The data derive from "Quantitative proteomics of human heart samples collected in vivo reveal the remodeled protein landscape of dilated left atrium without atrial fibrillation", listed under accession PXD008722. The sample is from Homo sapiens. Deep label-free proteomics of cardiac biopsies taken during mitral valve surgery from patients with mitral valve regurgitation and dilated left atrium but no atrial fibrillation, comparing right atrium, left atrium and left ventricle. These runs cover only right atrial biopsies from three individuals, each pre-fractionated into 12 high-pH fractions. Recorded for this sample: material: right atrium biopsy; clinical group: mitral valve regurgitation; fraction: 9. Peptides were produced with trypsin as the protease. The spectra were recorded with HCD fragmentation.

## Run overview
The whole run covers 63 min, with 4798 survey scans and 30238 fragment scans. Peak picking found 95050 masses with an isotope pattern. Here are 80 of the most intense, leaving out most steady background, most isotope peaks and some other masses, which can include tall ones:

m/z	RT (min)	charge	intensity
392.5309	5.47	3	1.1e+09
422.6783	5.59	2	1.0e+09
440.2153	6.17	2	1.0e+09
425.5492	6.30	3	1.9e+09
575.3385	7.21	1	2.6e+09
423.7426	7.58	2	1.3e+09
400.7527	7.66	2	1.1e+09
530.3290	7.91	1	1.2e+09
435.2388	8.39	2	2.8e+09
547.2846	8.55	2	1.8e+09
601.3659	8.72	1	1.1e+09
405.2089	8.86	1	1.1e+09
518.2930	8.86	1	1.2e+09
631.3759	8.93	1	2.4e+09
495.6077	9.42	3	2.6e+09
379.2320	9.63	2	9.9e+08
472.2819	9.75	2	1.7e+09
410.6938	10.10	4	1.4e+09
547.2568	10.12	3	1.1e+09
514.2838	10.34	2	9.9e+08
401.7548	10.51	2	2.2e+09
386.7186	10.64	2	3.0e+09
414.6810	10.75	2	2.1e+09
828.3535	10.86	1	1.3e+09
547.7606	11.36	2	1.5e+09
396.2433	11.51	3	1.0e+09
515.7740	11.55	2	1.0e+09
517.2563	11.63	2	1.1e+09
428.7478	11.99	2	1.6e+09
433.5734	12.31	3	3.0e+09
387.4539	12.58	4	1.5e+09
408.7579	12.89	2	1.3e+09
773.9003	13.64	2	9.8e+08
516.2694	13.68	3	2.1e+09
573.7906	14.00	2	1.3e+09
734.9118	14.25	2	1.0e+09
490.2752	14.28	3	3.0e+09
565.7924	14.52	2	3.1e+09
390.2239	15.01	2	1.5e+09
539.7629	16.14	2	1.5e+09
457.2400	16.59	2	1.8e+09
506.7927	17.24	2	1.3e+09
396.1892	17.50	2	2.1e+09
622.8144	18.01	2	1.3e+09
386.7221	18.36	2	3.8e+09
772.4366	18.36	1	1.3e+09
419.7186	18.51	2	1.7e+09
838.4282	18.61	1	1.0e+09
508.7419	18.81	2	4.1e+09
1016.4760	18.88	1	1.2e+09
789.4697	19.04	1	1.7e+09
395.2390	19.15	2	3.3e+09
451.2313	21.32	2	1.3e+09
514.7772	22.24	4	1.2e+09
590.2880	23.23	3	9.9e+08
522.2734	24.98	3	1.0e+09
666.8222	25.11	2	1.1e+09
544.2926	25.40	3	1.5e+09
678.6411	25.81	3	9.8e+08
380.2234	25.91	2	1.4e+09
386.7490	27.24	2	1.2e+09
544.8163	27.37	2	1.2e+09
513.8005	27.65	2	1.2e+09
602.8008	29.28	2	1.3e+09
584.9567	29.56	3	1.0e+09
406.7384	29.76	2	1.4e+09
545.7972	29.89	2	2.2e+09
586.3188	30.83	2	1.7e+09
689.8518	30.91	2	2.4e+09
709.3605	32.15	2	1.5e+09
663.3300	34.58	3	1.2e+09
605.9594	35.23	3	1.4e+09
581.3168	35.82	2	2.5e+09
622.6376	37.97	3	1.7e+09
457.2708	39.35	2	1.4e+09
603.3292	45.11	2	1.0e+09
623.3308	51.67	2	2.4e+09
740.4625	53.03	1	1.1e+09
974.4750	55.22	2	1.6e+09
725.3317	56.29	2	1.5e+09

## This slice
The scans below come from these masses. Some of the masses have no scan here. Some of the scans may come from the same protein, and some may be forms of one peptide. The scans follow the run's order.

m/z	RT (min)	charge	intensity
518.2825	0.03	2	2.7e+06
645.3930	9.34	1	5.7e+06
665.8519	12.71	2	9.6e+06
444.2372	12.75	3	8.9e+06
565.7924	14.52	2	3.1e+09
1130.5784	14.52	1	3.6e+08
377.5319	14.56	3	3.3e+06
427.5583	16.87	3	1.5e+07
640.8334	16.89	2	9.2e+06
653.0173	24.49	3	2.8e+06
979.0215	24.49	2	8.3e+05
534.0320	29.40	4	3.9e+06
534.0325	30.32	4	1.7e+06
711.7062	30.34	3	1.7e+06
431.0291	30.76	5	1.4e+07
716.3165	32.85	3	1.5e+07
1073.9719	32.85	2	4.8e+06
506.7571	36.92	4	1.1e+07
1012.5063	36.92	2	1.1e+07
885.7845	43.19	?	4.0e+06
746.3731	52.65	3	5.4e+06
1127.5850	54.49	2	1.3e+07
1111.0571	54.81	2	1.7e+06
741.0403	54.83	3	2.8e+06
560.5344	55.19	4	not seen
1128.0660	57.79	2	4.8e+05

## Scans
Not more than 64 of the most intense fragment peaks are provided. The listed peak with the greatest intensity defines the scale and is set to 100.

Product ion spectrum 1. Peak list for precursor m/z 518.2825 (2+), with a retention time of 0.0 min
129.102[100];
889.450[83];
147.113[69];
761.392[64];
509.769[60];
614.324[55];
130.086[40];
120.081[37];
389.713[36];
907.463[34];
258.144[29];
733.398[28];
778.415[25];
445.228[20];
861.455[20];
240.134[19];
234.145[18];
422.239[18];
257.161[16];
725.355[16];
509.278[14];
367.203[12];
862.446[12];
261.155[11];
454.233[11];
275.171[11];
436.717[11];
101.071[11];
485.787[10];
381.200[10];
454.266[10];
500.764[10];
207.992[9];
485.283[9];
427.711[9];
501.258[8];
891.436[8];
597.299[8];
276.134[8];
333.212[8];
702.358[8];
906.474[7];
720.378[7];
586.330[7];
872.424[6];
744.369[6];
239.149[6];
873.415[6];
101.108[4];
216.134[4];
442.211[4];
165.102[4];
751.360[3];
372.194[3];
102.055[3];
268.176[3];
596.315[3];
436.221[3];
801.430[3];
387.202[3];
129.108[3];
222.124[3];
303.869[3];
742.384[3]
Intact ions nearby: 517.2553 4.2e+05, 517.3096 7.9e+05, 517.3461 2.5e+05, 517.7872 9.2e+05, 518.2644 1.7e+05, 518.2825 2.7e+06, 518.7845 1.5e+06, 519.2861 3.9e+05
Fragment matches: 147.113 y1 +K, 275.171 y2 +Q, 422.239 y3 +F, 751.360 y6 +EAE, 907.463 y7 +R, 454.233 y7^2, 485.283 b4, 614.324 b5 +E, 761.392 b6 +F, 381.200 b6^2, 889.450 b7 +Q, 445.228 b7^2, 129.102 y1-H2O, 130.086 y1-NH3, 257.161 y2-H2O, 258.144 y2-NH3, 268.176 b2-NH3, 596.315 b5-H2O, 597.299 b5-NH3, 744.369 b6-NH3, 372.194 b6-H2O^2, 872.424 b7-NH3, 436.221 b7-H2O^2, 436.717 b7-NH3^2, 101.108 a1, 586.330 a5, 733.398 a6, 861.455 a7, 509.278 p-H2O^2, 509.769 p-NH3^2, 276.134 int. FQ, 101.071 immonium Q, 102.055 immonium E, 120.081 immonium F
Top hit: KREAEFQK (confidence 99%)
Source protein: Myosin-6 (MYH6, P13533) (or a close relative)

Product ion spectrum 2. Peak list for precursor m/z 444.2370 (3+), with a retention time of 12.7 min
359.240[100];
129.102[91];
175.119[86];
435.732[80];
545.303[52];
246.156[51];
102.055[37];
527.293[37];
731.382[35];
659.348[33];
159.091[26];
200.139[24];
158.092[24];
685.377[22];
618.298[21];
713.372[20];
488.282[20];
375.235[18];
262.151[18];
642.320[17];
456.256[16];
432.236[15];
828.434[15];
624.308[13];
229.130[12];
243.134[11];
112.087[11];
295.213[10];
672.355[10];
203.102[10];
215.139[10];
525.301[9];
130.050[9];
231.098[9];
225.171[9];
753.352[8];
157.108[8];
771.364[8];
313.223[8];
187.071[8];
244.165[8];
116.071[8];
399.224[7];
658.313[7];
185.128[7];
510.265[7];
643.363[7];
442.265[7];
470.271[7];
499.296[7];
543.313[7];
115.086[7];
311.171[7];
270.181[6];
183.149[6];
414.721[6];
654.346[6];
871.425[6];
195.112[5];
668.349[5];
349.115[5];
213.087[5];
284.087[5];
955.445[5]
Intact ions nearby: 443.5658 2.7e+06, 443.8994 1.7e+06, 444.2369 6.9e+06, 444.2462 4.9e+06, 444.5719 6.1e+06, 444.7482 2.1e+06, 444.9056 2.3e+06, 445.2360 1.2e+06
Fragment matches: 175.119 y1 +R, 246.156 y2 +A, 359.240 y3 +L, 488.282 y4 +E, 545.303 y5 +G, 659.348 y6 +N, 200.139 b2 +AK, 313.223 b3 +L, 442.265 b4 +Q[+0.9840], 543.313 b5 +T, 672.355 b6 +E, 157.108 y1-H2O, 158.092 y1-NH3, 229.130 y2-NH3, 470.271 y4-H2O, 527.293 y5-H2O, 642.320 y6-NH3, 771.364 y7-NH3, 871.425 y8-H2O, 295.213 b3-H2O, 525.301 b5-H2O, 654.346 b6-H2O, 185.128 int. LA, 187.071 int. GE, 203.102 int. Q[+0.9840]T-CO, 213.087 int. Q[+0.9840]T-H2O, 215.139 int. LQ[+0.9840]-CO, 231.098 int. Q[+0.9840]T, 243.134 int. LQ[+0.9840], 102.055 immonium E, 112.087 immonium R-NH3
Top hit: AKLQ[+0.9840]TENGELAR (confidence 99%)
Source protein: Myosin-6 (MYH6, P13533)

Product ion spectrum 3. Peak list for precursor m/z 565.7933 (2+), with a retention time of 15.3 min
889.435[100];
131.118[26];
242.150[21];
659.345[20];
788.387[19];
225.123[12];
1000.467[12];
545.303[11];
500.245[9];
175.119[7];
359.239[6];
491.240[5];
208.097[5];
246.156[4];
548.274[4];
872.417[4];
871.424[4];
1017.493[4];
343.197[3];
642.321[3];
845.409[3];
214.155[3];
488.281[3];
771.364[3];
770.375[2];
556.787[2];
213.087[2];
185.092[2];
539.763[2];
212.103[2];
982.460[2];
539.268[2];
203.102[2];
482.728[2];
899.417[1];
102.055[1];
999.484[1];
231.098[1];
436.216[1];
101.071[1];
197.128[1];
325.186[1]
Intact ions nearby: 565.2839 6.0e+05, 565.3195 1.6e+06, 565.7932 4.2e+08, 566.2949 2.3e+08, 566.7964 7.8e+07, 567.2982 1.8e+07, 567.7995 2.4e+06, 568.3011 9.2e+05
Compared with scan 2, this peptide measures about 200.12 Da lighter. Recurring here: that scan's y1, y2, y3, y4, y5 and y6. Shifted by that mass: scan 2's b4 to 242.150 (b2 here), b5 to 343.197 (b3 here).
Fragment matches: 175.119 y1 +R, 246.156 y2 +A, 359.239 y3 +L, 488.281 y4 +E, 545.303 y5 +G, 659.345 y6 +N, 788.387 y7 +E, 889.435 y8 +T, 1017.493 y9 +Q, 242.150 b2 +LQ, 343.197 b3 +T, 642.321 y6-NH3, 770.375 y7-H2O, 771.364 y7-NH3, 871.424 y8-H2O, 872.417 y8-NH3, 436.216 y8-H2O^2, 999.484 y9-H2O, 1000.467 y9-NH3, 500.245 y9-H2O^2, 225.123 b2-NH3, 325.186 b3-H2O, 214.155 a2, 556.787 p-H2O^2, 203.102 int. TE-CO, 213.087 int. TE-H2O, 231.098 int. TE, 101.071 immonium Q, 102.055 immonium E
Top hit: LQTENGELAR (confidence 99%)
Source protein: Myosin-6 (MYH6, P13533)

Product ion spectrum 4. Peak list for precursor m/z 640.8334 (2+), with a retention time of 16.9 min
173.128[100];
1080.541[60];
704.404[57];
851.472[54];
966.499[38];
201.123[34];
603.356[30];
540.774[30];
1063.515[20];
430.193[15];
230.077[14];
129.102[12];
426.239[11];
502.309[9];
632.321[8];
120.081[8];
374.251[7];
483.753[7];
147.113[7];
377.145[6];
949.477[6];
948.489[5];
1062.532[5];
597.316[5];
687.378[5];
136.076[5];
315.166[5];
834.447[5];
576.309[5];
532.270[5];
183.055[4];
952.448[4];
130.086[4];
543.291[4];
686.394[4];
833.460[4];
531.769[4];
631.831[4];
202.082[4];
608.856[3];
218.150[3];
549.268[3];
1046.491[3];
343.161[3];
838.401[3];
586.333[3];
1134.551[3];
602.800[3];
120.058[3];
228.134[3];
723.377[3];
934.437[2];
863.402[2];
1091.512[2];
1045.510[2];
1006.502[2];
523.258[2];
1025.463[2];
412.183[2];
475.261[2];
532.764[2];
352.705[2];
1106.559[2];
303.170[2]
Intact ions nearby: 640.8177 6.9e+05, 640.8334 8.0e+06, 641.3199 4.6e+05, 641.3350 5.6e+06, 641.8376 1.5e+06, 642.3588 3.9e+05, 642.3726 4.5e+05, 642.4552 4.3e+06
Fragment matches: 147.113 y1 +K, 218.150 y2 +A, 374.251 y3 +R, 502.309 y4 +Q, 603.356 y5 +T, 704.404 y6 +T, 352.705 y6^2, 851.472 y7 +F, 426.239 y7^2, 966.499 y8 +D, 483.753 y8^2, 1080.541 y9 +N, 540.774 y9^2, 597.316 y10^2 +L, 201.123 b2 +SL, 315.166 b3 +N, 430.193 b4 +D, 1063.515 b9, 1134.551 b10 +A, 129.102 y1-H2O, 130.086 y1-NH3, 586.333 y5-NH3, 686.394 y6-H2O, 687.378 y6-NH3, 833.460 y7-H2O, 834.447 y7-NH3, 948.489 y8-H2O, 949.477 y8-NH3, 1062.532 y9-H2O, 531.769 y9-H2O^2, 412.183 b4-H2O, 1045.510 b9-H2O, 1046.491 b9-NH3, 523.258 b9-H2O^2, 173.128 a2, 1106.559 a10, 631.831 p-H2O^2, 632.321 p-NH3^2, 202.082 int. ND-CO, 228.134 int. LN, 230.077 int. ND, 343.161 int. LND, 377.145 int. NDF, 120.081 immonium F, 532.270 y9-H2O^2 isotope
Top hit: SLNDFTTQRAK (confidence 99%)
Source protein: Myosin-6 (MYH6, P13533)

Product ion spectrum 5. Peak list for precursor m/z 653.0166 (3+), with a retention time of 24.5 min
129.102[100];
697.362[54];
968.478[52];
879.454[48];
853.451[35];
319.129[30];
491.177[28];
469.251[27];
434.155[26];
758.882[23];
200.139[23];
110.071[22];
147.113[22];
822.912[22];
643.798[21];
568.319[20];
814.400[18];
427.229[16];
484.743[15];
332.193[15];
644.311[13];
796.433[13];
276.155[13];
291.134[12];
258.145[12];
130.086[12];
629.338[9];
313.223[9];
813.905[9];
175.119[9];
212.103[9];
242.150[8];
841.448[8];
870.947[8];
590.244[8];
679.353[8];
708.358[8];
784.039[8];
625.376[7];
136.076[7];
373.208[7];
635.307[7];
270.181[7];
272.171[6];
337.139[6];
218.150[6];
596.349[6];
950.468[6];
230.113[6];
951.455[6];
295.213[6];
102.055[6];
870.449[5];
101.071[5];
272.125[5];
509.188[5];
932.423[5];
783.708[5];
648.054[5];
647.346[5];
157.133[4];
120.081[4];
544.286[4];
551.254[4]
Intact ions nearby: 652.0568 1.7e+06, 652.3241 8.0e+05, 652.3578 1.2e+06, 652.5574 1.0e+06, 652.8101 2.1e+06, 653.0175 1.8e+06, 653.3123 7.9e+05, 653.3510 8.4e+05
Fragment matches: 147.113 y1 +K, 276.155 y2 +E, 708.358 y12^2, 758.882 y13^2 +T, 822.912 y14^2 +Q, 879.454 y15^2 +L, 629.338 y16^3 +K, 200.139 b2 +AK, 313.223 b3 +L, 841.448 b15^2, 129.102 y1-H2O, 130.086 y1-NH3, 258.145 y2-H2O, 813.905 y14-H2O^2, 814.400 y14-NH3^2, 870.449 y15-H2O^2, 870.947 y15-NH3^2, 295.213 b3-H2O, 647.346 p-NH3^3, 101.071 immonium Q, 102.055 immonium E
Top hit: AKLQTENGELARQLEEK (confidence 90%)
Source protein: Myosin-6 (MYH6, P13533)

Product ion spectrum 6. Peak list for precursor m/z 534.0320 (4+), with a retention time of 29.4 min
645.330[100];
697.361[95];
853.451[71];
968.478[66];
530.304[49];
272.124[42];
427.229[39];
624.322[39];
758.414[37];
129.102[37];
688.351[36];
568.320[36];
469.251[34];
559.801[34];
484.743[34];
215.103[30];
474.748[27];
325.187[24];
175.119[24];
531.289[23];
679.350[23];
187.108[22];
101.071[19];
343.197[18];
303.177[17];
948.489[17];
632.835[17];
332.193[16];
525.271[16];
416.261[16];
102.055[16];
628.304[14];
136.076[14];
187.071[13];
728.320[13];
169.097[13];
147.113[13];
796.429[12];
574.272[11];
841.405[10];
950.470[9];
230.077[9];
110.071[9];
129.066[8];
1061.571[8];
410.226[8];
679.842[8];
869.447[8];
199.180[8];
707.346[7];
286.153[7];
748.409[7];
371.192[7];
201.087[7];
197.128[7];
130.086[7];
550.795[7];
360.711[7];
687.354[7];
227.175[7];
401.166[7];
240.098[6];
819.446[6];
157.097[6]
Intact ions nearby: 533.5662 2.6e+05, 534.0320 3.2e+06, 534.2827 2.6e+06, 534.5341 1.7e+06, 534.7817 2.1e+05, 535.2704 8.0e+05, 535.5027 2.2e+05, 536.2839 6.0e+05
Fragment matches: 175.119 y1 +R, 303.177 y2 +Q, 416.261 y3 +L, 530.304 y4 +N, 645.330 y5 +D, 758.414 y6 +I, 129.102 b2^2 +KK, 748.409 b7, 819.446 b8 +A, 410.226 b8^2, 948.489 b9 +E, 474.748 b9^2, 1061.571 b10 +L, 531.289 b10^2, 559.801 b11^2 +G, 624.322 b12^2 +E, 688.351 b13^2 +Q, 286.153 y2-NH3, 628.304 y5-NH3, 869.447 y7-NH3, 550.795 b11-H2O^2, 679.350 b13-H2O^2, 679.842 b13-NH3^2, 169.097 int. SV-H2O, 187.071 int. GE, 187.108 int. SV, 201.087 int. AE, 230.077 int. DN, 371.192 int. EQI, 101.071 immonium Q, 102.055 immonium E, 110.071 immonium H
Top hit: KKHAD[-18.0106]SVAELGEQIDNLQR (confidence 65%); alternatively KKHADS[-18.0106]VAELGEQIDNLQR (confidence 15%); alternatively another sequence or form (confidence 20%)
Same sequence; the site is what is uncertain.
Source protein: Myosin-6 (MYH6, P13533) (or a close relative), if the peptide is right

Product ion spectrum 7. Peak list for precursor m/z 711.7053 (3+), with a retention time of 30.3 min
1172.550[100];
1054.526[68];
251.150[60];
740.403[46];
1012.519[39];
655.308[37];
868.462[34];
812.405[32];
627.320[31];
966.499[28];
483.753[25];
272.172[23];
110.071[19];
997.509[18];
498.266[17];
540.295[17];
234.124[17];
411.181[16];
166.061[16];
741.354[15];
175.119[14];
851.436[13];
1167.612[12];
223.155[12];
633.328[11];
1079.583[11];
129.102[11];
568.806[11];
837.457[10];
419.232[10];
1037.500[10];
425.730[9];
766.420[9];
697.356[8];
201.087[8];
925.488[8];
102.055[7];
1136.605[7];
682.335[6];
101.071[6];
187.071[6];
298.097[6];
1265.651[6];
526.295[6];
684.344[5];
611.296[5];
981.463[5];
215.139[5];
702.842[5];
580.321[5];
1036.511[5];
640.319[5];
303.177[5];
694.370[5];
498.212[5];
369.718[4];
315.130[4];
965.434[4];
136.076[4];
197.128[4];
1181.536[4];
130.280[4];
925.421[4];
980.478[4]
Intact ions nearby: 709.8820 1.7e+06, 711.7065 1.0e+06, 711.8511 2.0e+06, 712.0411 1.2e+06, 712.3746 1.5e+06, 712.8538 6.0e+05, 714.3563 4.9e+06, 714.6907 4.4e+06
Fragment matches: 175.119 y1 +R, 303.177 y2 +Q, 627.320 y5 +D[-18.0106]NL, 740.403 y6 +I, 868.462 y7 +Q, 997.509 y8 +E, 1054.526 y9 +G, 1167.612 y10 +L, 684.344 y12^2 +AE, 129.102 b2^2 +KK, 580.321 b5 +HAD, 766.420 b7 +SV, 837.457 b8 +A, 419.232 b8^2, 966.499 b9 +E, 483.753 b9^2, 1079.583 b10 +L, 540.295 b10^2, 1136.605 b11 +G, 568.806 b11^2, 1265.651 b12 +E, 633.328 b12^2, 697.356 b13^2 +Q, 851.436 y7-NH3, 425.730 y7-H2O^2, 980.478 y8-NH3, 1036.511 y9-H2O, 1037.500 y9-NH3, 640.319 y11-NH3^2, 187.071 int. AD, 201.087 int. AE, 315.130 int. GEQ, 101.071 immonium Q, 102.055 immonium E, 110.071 immonium H
Top hit: KKHADSVAELGEQID[-18.0106]NLQR (confidence 85%); alternatively another sequence or form (confidence 15%)
Source protein: Myosin-6 (MYH6, P13533) (or a close relative)

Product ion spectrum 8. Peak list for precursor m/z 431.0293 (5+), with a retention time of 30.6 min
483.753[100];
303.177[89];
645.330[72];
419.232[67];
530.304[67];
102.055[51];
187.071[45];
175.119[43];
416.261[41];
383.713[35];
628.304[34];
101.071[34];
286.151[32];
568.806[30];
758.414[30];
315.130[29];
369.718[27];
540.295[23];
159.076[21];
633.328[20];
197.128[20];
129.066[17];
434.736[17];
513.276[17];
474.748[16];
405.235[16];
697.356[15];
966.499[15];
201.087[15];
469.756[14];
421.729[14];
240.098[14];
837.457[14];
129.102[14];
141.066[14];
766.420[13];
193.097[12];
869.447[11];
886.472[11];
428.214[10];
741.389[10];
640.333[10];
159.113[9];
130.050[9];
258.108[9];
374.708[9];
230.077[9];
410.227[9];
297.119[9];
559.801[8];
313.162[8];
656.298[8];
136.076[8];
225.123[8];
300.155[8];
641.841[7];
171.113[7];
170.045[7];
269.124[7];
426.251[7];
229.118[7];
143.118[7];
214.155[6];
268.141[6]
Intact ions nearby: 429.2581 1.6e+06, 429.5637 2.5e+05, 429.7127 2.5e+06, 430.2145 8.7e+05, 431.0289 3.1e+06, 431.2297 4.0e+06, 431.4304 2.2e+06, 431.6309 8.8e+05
Relative to scan 7, the neutral mass is about 18.02 Da heavier. Recurring here: that scan's b9, b9^2, b10^2, b11^2, b12^2, b13^2, y1 and y2. Shifted by that mass: that scan's y5 to 645.330, y6 to 758.414, y7 to 886.472.
Fragment matches: 175.119 y1 +R, 303.177 y2 +Q, 416.261 y3 +L, 530.304 y4 +N, 645.330 y5 +D, 758.414 y6 +I, 886.472 y7 +Q, 129.102 b2^2 +KK, 766.420 b7, 383.713 b7^2, 837.457 b8 +A, 419.232 b8^2, 966.499 b9 +E, 483.753 b9^2, 540.295 b10^2 +L, 568.806 b11^2 +G, 633.328 b12^2 +E, 697.356 b13^2 +Q, 286.151 y2-NH3, 513.276 y4-NH3, 628.304 y5-NH3, 741.389 y6-NH3, 869.447 y7-NH3, 434.736 y7-H2O^2, 374.708 b7-H2O^2, 410.227 b8-H2O^2, 474.748 b9-H2O^2, 559.801 b11-H2O^2, 143.118 int. VA-CO, 159.076 int. AD-CO, 171.113 int. VA, 187.071 int. AD, 201.087 int. AE, 229.118 int. ID, 230.077 int. DN, 240.098 int. EQ-H2O, 258.108 int. EQ, 297.119 int. GEQ-H2O, 300.155 int. VAE, 315.130 int. GEQ, 428.214 int. LGEQ, 101.071 immonium Q, 102.055 immonium E
Top hit: KKHADSVAELGEQIDNLQR (confidence 99%)
Source protein: Myosin-6 (MYH6, P13533) (or a close relative)

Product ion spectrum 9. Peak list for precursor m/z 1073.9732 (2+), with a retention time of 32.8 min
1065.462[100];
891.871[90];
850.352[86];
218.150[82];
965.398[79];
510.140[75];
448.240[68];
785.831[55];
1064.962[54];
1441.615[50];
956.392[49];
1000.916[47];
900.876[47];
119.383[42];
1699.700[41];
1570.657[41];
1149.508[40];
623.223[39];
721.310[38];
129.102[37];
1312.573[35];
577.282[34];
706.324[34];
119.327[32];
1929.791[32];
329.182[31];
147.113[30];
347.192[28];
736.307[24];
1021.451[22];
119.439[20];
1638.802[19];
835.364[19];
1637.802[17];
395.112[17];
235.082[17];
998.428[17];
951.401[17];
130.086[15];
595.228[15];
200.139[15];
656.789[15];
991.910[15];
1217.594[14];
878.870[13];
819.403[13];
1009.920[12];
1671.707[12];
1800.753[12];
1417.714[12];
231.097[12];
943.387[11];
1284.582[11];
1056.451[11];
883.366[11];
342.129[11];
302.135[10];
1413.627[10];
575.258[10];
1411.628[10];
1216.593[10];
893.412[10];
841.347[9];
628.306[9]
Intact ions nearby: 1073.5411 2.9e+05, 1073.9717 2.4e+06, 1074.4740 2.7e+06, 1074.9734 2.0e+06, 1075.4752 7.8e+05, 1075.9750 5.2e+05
Fragment matches: 147.113 y1 +K, 218.150 y2 +A, 347.192 y3 +E, 448.240 y4 +T, 577.282 y5 +E, 706.324 y6 +E, 835.364 y7 +E, 998.428 y8 +Y, 1411.628 y11 +REQ, 1637.802 y13 +LL, 819.403 y13^2, 235.082 b2 +HD[-18.0106], 395.112 b3 +C[+57.0215], 510.140 b4 +D, 623.223 b5 +L, 736.307 b6 +L, 1021.451 b8 +RE, 1149.508 b9 +Q, 575.258 b9^2, 1312.573 b10 +Y, 656.789 b10^2, 1441.615 b11 +E, 721.310 b11^2, 1570.657 b12 +E, 785.831 b12^2, 1699.700 b13 +E, 850.352 b13^2, 1800.753 b14 +T, 900.876 b14^2, 1929.791 b15 +E, 965.398 b15^2, 1000.916 b16^2 +A, 129.102 y1-H2O, 130.086 y1-NH3, 200.139 y2-H2O, 329.182 y3-H2O, 841.347 b13-H2O^2, 891.871 b14-H2O^2, 956.392 b15-H2O^2, 991.910 b16-H2O^2, 595.228 a5, 1284.582 a10, 1413.627 a11, 1671.707 a13, 1064.962 p-H2O^2, 1065.462 p-NH3^2, 231.097 int. ET, 302.135 int. TEA, 1638.802 y13 isotope
Top hit: HD[-18.0106]C[+57.0215]DLLREQYEEETEAK (confidence 85%); alternatively HDC[+57.0215]D[-18.0106]LLREQYEEETEAK (confidence 5%)
Same sequence; the site is what is uncertain.
Source protein: Myosin-6 (MYH6, P13533) (or a close relative)

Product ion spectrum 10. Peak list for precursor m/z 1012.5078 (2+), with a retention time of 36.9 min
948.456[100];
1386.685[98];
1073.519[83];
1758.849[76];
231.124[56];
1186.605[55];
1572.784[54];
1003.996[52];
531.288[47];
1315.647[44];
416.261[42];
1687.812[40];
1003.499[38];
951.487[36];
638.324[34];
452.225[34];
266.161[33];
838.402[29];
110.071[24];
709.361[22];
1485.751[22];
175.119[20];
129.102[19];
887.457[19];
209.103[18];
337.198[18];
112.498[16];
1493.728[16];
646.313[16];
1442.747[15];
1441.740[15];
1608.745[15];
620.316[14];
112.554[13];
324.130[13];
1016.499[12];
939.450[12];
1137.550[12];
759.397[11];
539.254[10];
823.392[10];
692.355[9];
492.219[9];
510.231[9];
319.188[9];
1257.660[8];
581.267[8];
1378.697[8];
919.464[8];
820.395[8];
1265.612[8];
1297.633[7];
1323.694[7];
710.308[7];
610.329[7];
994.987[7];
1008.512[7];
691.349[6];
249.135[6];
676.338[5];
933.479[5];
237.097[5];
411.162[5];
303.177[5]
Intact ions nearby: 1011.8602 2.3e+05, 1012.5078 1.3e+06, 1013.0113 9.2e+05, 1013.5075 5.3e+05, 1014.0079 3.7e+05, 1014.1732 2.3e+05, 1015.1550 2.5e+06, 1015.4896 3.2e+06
Against scan 8, the neutral mass is about 127.11 Da lighter. Recurring here: scan 8's y1, y2 and y3.
Fragment matches: 175.119 y1 +R, 303.177 y2 +Q, 416.261 y3 +L, 531.288 y4 +N[+0.9840], 646.313 y5 +D, 759.397 y6 +I, 887.457 y7 +Q, 1016.499 y8 +E, 1073.519 y9 +G, 1186.605 y10 +L, 1315.647 y11 +E, 1386.685 y12 +A, 1485.751 y13 +V, 1572.784 y14 +S, 1687.812 y15 +D, 1758.849 y16 +A, 948.456 y17^2 +H, 266.161 b2 +KH, 337.198 b3 +A, 452.225 b4 +D, 539.254 b5 +S, 638.324 b6 +V, 709.361 b7 +A, 838.402 b8 +E, 951.487 b9 +L, 1008.512 b10 +G, 1137.550 b11 +E, 1265.612 b12 +Q, 1378.697 b13 +I, 1493.728 b14 +D, 1608.745 b15 +N[+0.9840], 1297.633 y11-H2O, 939.450 y17-H2O^2, 249.135 b2-NH3, 319.188 b3-H2O, 620.316 b6-H2O, 691.349 b7-H2O, 820.395 b8-H2O, 933.479 b9-H2O, 610.329 a6, 1003.499 p-H2O^2, 1003.996 p-NH3^2, 209.103 int. HA, 324.130 int. HAD, 411.162 int. HADS, 110.071 immonium H
Top hit: KHADSVAELGEQIDN[+0.9840]LQR (confidence 99%)
Source protein: Myosin-6 (MYH6, P13533) (or a close relative)

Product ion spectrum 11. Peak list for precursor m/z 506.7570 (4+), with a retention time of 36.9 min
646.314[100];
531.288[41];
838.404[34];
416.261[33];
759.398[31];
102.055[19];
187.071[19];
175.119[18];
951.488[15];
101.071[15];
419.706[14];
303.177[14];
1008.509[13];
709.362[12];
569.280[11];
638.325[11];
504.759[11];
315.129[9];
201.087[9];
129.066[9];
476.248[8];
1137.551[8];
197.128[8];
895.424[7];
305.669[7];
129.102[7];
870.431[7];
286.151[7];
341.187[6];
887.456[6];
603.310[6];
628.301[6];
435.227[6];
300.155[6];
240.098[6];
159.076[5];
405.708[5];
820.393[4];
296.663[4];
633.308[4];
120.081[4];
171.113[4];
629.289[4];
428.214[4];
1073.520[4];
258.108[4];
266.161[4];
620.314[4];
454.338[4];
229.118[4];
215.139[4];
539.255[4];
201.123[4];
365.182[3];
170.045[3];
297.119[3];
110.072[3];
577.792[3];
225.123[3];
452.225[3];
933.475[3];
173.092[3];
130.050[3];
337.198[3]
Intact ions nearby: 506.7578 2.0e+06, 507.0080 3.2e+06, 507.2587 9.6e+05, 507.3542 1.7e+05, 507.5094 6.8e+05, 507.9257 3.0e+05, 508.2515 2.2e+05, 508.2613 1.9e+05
The same neutral mass as scan 10, at another charge and at about the same time. Shared peaks include that scan's y1, y2, y3, y4, y5, y6, y7 and y9.
Fragment matches: 175.119 y1 +R, 303.177 y2 +Q, 416.261 y3 +L, 531.288 y4 +N[+0.9840], 646.314 y5 +D, 759.398 y6 +I, 887.456 y7 +Q, 1073.520 y9 +GE, 266.161 b2 +KH, 337.198 b3 +A, 452.225 b4 +D, 539.255 b5 +S, 638.325 b6 +V, 709.362 b7 +A, 838.404 b8 +E, 419.706 b8^2, 951.488 b9 +L, 476.248 b9^2, 1008.509 b10 +G, 504.759 b10^2, 1137.551 b11 +E, 569.280 b11^2, 633.308 b12^2 +Q, 286.151 y2-NH3, 628.301 y5-H2O, 629.289 y5-NH3, 870.431 y7-NH3, 435.227 y7-H2O^2, 620.314 b6-H2O, 820.393 b8-H2O, 933.475 b9-H2O, 159.076 int. AD-CO, 171.113 int. VA, 173.092 int. AE-CO, 187.071 int. AD, 201.087 int. AE, 201.123 int. ID-CO, 229.118 int. ID, 240.098 int. EQ-H2O, 258.108 int. EQ, 297.119 int. GEQ-H2O, 300.155 int. VAE, 315.129 int. GEQ, 428.214 int. LGEQ, 101.071 immonium Q, 102.055 immonium E, 110.072 immonium H
Top hit: KHADSVAELGEQIDN[+0.9840]LQR (confidence 99%)
Source protein: Myosin-6 (MYH6, P13533) (or a close relative)

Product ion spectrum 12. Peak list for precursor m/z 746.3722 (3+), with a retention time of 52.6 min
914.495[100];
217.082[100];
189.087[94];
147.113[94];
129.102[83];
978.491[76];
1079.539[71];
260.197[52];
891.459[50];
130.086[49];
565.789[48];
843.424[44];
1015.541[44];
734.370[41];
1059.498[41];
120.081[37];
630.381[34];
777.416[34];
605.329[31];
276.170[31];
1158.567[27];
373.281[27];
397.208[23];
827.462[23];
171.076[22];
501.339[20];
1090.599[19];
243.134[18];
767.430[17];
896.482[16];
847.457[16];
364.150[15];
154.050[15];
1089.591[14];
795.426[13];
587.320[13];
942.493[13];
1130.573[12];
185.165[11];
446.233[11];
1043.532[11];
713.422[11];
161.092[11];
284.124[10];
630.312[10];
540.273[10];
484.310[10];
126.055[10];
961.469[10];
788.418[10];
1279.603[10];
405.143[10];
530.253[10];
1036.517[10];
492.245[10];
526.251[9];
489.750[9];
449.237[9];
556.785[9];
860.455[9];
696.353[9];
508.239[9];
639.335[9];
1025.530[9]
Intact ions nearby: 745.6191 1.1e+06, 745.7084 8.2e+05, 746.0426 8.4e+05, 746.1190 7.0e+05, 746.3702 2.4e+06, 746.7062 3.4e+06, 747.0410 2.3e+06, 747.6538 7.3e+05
Fragment matches: 147.113 y1 +K, 260.197 y2 +I, 373.281 y3 +I, 501.339 y4 +Q, 630.381 y5 +E, 777.416 y6 +M[+15.9949], 891.459 y7 +N, 446.233 y7^2, 978.491 y8 +S, 489.750 y8^2, 1079.539 y9 +T, 540.273 y9^2, 217.082 b2 +SE, 364.150 b3 +F, 492.245 b4 +K, 605.329 b5 +L, 734.370 b6 +E, 847.457 b7 +L, 1059.498 b9 +D[-18.0106]D, 530.253 b9^2, 1158.567 b10 +V, 630.312 b11^2 +T, 129.102 y1-H2O, 130.086 y1-NH3, 484.310 y4-NH3, 713.422 y6-CH4SO, 827.462 y7-CH4SO, 914.495 y8-CH4SO, 961.469 y8-NH3, 1015.541 y9-CH4SO, 587.320 b5-H2O, 189.087 a2, 1130.573 a10, 243.134 int. LE, 276.170 int. FK, 405.143 int. M[+15.9949]EQ, 120.081 immonium F
Top hit: SEFKLELD[-18.0106]DVTSNM[+15.9949]EQIIK (confidence 45%); alternatively SEFKLELDD[-18.0106]VTSNM[+15.9949]EQIIK (confidence 45%)
Same sequence; the site is what is uncertain.
Source protein: Myosin-6 (MYH6, P13533) (or a close relative)

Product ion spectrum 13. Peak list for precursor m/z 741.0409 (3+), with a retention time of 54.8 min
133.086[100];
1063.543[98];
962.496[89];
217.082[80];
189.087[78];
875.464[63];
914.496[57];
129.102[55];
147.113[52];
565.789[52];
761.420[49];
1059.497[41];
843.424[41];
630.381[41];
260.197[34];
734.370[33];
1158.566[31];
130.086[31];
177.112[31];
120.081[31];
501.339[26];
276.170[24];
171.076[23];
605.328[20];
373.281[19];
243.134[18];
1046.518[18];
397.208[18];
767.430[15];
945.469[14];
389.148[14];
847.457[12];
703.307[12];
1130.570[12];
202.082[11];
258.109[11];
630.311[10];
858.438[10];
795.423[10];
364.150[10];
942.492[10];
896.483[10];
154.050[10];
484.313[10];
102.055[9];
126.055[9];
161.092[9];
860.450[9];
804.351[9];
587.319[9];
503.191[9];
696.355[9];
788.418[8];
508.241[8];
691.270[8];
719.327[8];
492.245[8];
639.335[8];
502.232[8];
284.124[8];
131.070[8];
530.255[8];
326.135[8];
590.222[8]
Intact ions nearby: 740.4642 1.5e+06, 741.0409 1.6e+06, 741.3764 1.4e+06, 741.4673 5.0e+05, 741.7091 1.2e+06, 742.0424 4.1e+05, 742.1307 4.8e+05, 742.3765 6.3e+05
Fragment matches: 147.113 y1 +K, 260.197 y2 +I, 373.281 y3 +I, 501.339 y4 +Q, 630.381 y5 +E, 761.420 y6 +M, 875.464 y7 +N, 962.496 y8 +S, 1063.543 y9 +T, 217.082 b2 +SE, 364.150 b3 +F, 492.245 b4 +K, 605.328 b5 +L, 734.370 b6 +E, 847.457 b7 +L, 1059.497 b9 +D[-18.0106]D, 530.255 b9^2, 1158.566 b10 +V, 630.311 b11^2 +T, 129.102 y1-H2O, 130.086 y1-NH3, 484.313 y4-NH3, 858.438 y7-NH3, 945.469 y8-NH3, 1046.518 y9-NH3, 587.319 b5-H2O, 189.087 a2, 1130.570 a10, 202.082 int. SN, 243.134 int. LE, 258.109 int. EQ, 276.170 int. FK, 326.135 int. LD[-18.0106]D, 389.148 int. MEQ, 502.232 int. MEQI, 503.191 int. NMEQ, 102.055 immonium E, 120.081 immonium F
Top hit: SEFKLELD[-18.0106]DVTSNMEQIIK (confidence 65%); alternatively SEFKLELDD[-18.0106]VTSNMEQIIK (confidence 25%)
Same sequence; the site is what is uncertain.
Source protein: Myosin-6 (MYH6, P13533) (or a close relative)

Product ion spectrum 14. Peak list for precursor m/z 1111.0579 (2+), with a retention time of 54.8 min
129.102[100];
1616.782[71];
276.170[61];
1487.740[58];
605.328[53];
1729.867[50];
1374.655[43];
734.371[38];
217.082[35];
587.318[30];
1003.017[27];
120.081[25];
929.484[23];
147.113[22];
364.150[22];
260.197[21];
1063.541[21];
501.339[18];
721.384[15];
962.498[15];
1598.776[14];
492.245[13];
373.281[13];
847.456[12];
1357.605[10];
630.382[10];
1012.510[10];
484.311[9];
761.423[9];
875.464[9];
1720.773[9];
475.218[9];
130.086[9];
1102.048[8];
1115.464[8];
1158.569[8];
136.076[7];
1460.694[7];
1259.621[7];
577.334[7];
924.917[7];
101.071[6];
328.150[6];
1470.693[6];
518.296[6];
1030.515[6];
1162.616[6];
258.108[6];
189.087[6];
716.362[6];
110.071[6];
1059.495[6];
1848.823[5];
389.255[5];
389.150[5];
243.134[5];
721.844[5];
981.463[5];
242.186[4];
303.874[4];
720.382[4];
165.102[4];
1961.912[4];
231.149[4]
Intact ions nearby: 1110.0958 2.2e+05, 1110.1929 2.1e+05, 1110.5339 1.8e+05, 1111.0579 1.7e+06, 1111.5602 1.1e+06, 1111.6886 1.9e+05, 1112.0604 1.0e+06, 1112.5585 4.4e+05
Fragment matches: 147.113 y1 +K, 260.197 y2 +I, 373.281 y3 +I, 501.339 y4 +Q, 630.382 y5 +E, 761.423 y6 +M, 875.464 y7 +N, 1063.541 y9 +TS, 1162.616 y10 +V, 1374.655 y12 +DD[-18.0106], 1487.740 y13 +L, 1616.782 y14 +E, 1729.867 y15 +L, 929.484 y16^2 +K, 1003.017 y17^2 +F, 217.082 b2 +SE, 364.150 b3 +F, 492.245 b4 +K, 605.328 b5 +L, 734.371 b6 +E, 847.456 b7 +L, 1059.495 b9 +DD[-18.0106], 1158.569 b10 +V, 1259.621 b11 +T, 1460.694 b13 +SN, 1720.773 b15 +ME, 1848.823 b16 +Q, 924.917 b16^2, 1961.912 b17 +I, 981.463 b17^2, 129.102 y1-H2O, 130.086 y1-NH3, 242.186 y2-H2O, 484.311 y4-NH3, 1598.776 y14-H2O, 475.218 b4-NH3, 587.318 b5-H2O, 716.362 b6-H2O, 721.844 b13-H2O^2, 189.087 a2, 577.334 a5, 1102.048 p-H2O^2, 243.134 int. LE, 258.108 int. EQ, 276.170 int. FK, 389.150 int. MEQ, 389.255 int. FKL, 518.296 int. EFKL, 101.071 immonium Q, 120.081 immonium F
Top hit: SEFKLELDD[-18.0106]VTSNMEQIIK (confidence 55%); alternatively SEFKLELD[-18.0106]DVTSNMEQIIK (confidence 35%)
Same sequence; the site is what is uncertain.
Source protein: Myosin-6 (MYH6, P13533) (or a close relative)

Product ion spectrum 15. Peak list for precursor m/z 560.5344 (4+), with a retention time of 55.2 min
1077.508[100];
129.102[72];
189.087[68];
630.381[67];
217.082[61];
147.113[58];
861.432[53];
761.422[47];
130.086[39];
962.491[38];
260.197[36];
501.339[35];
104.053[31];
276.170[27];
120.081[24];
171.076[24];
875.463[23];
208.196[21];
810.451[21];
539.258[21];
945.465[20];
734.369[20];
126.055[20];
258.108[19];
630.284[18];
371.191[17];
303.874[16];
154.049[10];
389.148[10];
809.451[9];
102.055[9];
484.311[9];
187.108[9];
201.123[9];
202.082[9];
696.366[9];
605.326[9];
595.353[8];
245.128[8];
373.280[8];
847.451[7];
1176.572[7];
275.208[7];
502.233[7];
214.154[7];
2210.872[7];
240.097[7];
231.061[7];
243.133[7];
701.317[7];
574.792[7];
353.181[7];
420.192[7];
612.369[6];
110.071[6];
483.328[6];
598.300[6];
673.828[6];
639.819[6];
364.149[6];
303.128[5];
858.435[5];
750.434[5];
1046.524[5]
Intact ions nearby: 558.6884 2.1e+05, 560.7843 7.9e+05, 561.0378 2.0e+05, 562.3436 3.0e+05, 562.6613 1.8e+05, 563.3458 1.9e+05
Fragment matches: 147.113 y1 +K, 260.197 y2 +I, 373.280 y3 +I, 501.339 y4 +Q, 630.381 y5 +E, 761.422 y6 +M, 875.463 y7 +N, 217.082 b2 +SE, 364.149 b3 +F, 605.326 b5 +KL, 734.369 b6 +E, 847.451 b7 +L, 1077.508 b9 +DD, 539.258 b9^2, 1176.572 b10 +V, 129.102 y1-H2O, 130.086 y1-NH3, 483.328 y4-H2O, 484.311 y4-NH3, 612.369 y5-H2O, 858.435 y7-NH3, 1046.524 y9-NH3, 673.828 b12-H2O^2, 189.087 a2, 201.123 int. VT, 202.082 int. SN, 231.061 int. DD, 240.097 int. EQ-H2O, 243.133 int. LE, 258.108 int. EQ, 276.170 int. FK, 303.128 int. TSN, 353.181 int. EQI-H2O, 371.191 int. EQI, 389.148 int. MEQ, 502.233 int. MEQI, 102.055 immonium E, 104.053 immonium M, 120.081 immonium F
Top hit: SEFKLELDDVTSNMEQIIK (confidence 99%)
Source protein: Myosin-6 (MYH6, P13533) (or a close relative)

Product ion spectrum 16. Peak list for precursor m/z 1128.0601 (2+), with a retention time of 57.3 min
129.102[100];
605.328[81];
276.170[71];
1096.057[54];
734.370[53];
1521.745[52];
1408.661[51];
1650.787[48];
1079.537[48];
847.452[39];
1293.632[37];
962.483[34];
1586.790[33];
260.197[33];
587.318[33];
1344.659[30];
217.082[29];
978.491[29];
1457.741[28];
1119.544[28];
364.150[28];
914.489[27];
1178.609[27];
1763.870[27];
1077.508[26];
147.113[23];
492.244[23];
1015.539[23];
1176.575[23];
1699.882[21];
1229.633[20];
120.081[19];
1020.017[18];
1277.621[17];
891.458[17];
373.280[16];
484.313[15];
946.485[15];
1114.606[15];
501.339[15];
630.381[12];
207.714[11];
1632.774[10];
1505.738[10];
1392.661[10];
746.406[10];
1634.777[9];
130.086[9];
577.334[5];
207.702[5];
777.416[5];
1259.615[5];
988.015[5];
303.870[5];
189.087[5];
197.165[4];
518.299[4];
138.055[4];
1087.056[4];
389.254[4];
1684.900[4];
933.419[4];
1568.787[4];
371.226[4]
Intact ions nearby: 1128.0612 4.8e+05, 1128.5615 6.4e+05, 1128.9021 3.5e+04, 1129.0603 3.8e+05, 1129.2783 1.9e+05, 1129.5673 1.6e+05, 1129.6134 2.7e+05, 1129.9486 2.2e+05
Compared with scan 15, the neutral mass is about 16.00 Da heavier. Shared peaks include scan 15's b7, b9, b10, y1, y2, y3, y4 and y5. Shifted by that mass: that scan's y6 to 777.416, y7 to 891.458.
Fragment matches: 147.113 y1 +K, 260.197 y2 +I, 373.280 y3 +I, 501.339 y4 +Q, 630.381 y5 +E, 777.416 y6 +M[+15.9949], 891.458 y7 +N, 978.491 y8 +S, 1079.537 y9 +T, 1178.609 y10 +V, 1293.632 y11 +D, 1408.661 y12 +D, 1521.745 y13 +L, 1650.787 y14 +E, 1763.870 y15 +L, 946.485 y16^2 +K, 1020.017 y17^2 +F, 217.082 b2 +SE, 364.150 b3 +F, 492.244 b4 +K, 605.328 b5 +L, 734.370 b6 +E, 847.452 b7 +L, 962.483 b8 +D, 1077.508 b9 +D, 1176.575 b10 +V, 1277.621 b11 +T, 129.102 y1-H2O, 130.086 y1-NH3, 484.313 y4-NH3, 914.489 y8-CH4SO, 1015.539 y9-CH4SO, 1114.606 y10-CH4SO, 1229.633 y11-CH4SO, 1344.659 y12-CH4SO, 1457.741 y13-CH4SO, 1586.790 y14-CH4SO, 1632.774 y14-H2O, 1699.882 y15-CH4SO, 988.015 y17-CH4SO^2, 587.318 b5-H2O, 1259.615 b11-H2O, 189.087 a2, 577.334 a5, 1096.057 p-CH4SO^2, 1119.544 p-NH3^2, 276.170 int. FK, 371.226 int. KLE, 389.254 int. FKL, 518.299 int. EFKL, 120.081 immonium F
Top hit: SEFKLELDDVTSNM[+15.9949]EQIIK (confidence 99%)
Source protein: Myosin-6 (MYH6, P13533) (or a close relative)

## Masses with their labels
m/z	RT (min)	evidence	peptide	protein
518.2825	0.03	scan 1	KREAEFQK	MYH6 (or a close relative)
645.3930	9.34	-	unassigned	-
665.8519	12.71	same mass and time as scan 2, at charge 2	AKLQ[+0.9840]TENGELAR	MYH6
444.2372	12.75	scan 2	AKLQ[+0.9840]TENGELAR	MYH6
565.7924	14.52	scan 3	LQTENGELAR	MYH6
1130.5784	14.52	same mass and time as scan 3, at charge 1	LQTENGELAR	MYH6
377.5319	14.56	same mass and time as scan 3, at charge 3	LQTENGELAR	MYH6
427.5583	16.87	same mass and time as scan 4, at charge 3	SLNDFTTQRAK	MYH6
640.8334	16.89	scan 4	SLNDFTTQRAK	MYH6
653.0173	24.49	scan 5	AKLQTENGELARQLEEK	MYH6
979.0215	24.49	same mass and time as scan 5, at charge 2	AKLQTENGELARQLEEK	MYH6
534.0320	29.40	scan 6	KKHAD[-18.0106]SVAELGEQIDNLQR (uncertain)	MYH6 (or a close relative), if the peptide is right
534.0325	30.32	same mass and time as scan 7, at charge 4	KKHADSVAELGEQID[-18.0106]NLQR	MYH6 (or a close relative)
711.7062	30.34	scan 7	KKHADSVAELGEQID[-18.0106]NLQR	MYH6 (or a close relative)
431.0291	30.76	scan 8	KKHADSVAELGEQIDNLQR	MYH6 (or a close relative)
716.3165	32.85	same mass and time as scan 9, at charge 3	HD[-18.0106]C[+57.0215]DLLREQYEEETEAK (site uncertain)	MYH6 (or a close relative)
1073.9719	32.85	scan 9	HD[-18.0106]C[+57.0215]DLLREQYEEETEAK (site uncertain)	MYH6 (or a close relative)
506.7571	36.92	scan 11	KHADSVAELGEQIDN[+0.9840]LQR	MYH6 (or a close relative)
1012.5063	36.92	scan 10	KHADSVAELGEQIDN[+0.9840]LQR	MYH6 (or a close relative)
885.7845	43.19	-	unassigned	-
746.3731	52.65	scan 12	SEFKLELD[-18.0106]DVTSNM[+15.9949]EQIIK (site uncertain)	MYH6 (or a close relative)
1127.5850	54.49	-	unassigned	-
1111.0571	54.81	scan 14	SEFKLELDD[-18.0106]VTSNMEQIIK (site uncertain)	MYH6 (or a close relative)
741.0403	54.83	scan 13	SEFKLELD[-18.0106]DVTSNMEQIIK (site uncertain)	MYH6 (or a close relative)
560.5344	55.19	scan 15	SEFKLELDDVTSNMEQIIK	MYH6 (or a close relative)
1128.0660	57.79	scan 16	SEFKLELDDVTSNM[+15.9949]EQIIK	MYH6 (or a close relative)

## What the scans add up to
- Scans 1, 2, 3, 4, 5, 7, 8, 9, 10, 11, 12, 13, 14, 15 and 16: 9 peptides of Myosin-6 (MYH6, P13533). These scans cover residues 1168-1175, 1196-1214, 1224-1242, 1271-1296 and 1340-1356 of its 1939 residues. 5 of the peptides could also come from a close relative. Scan 6 may belong here too.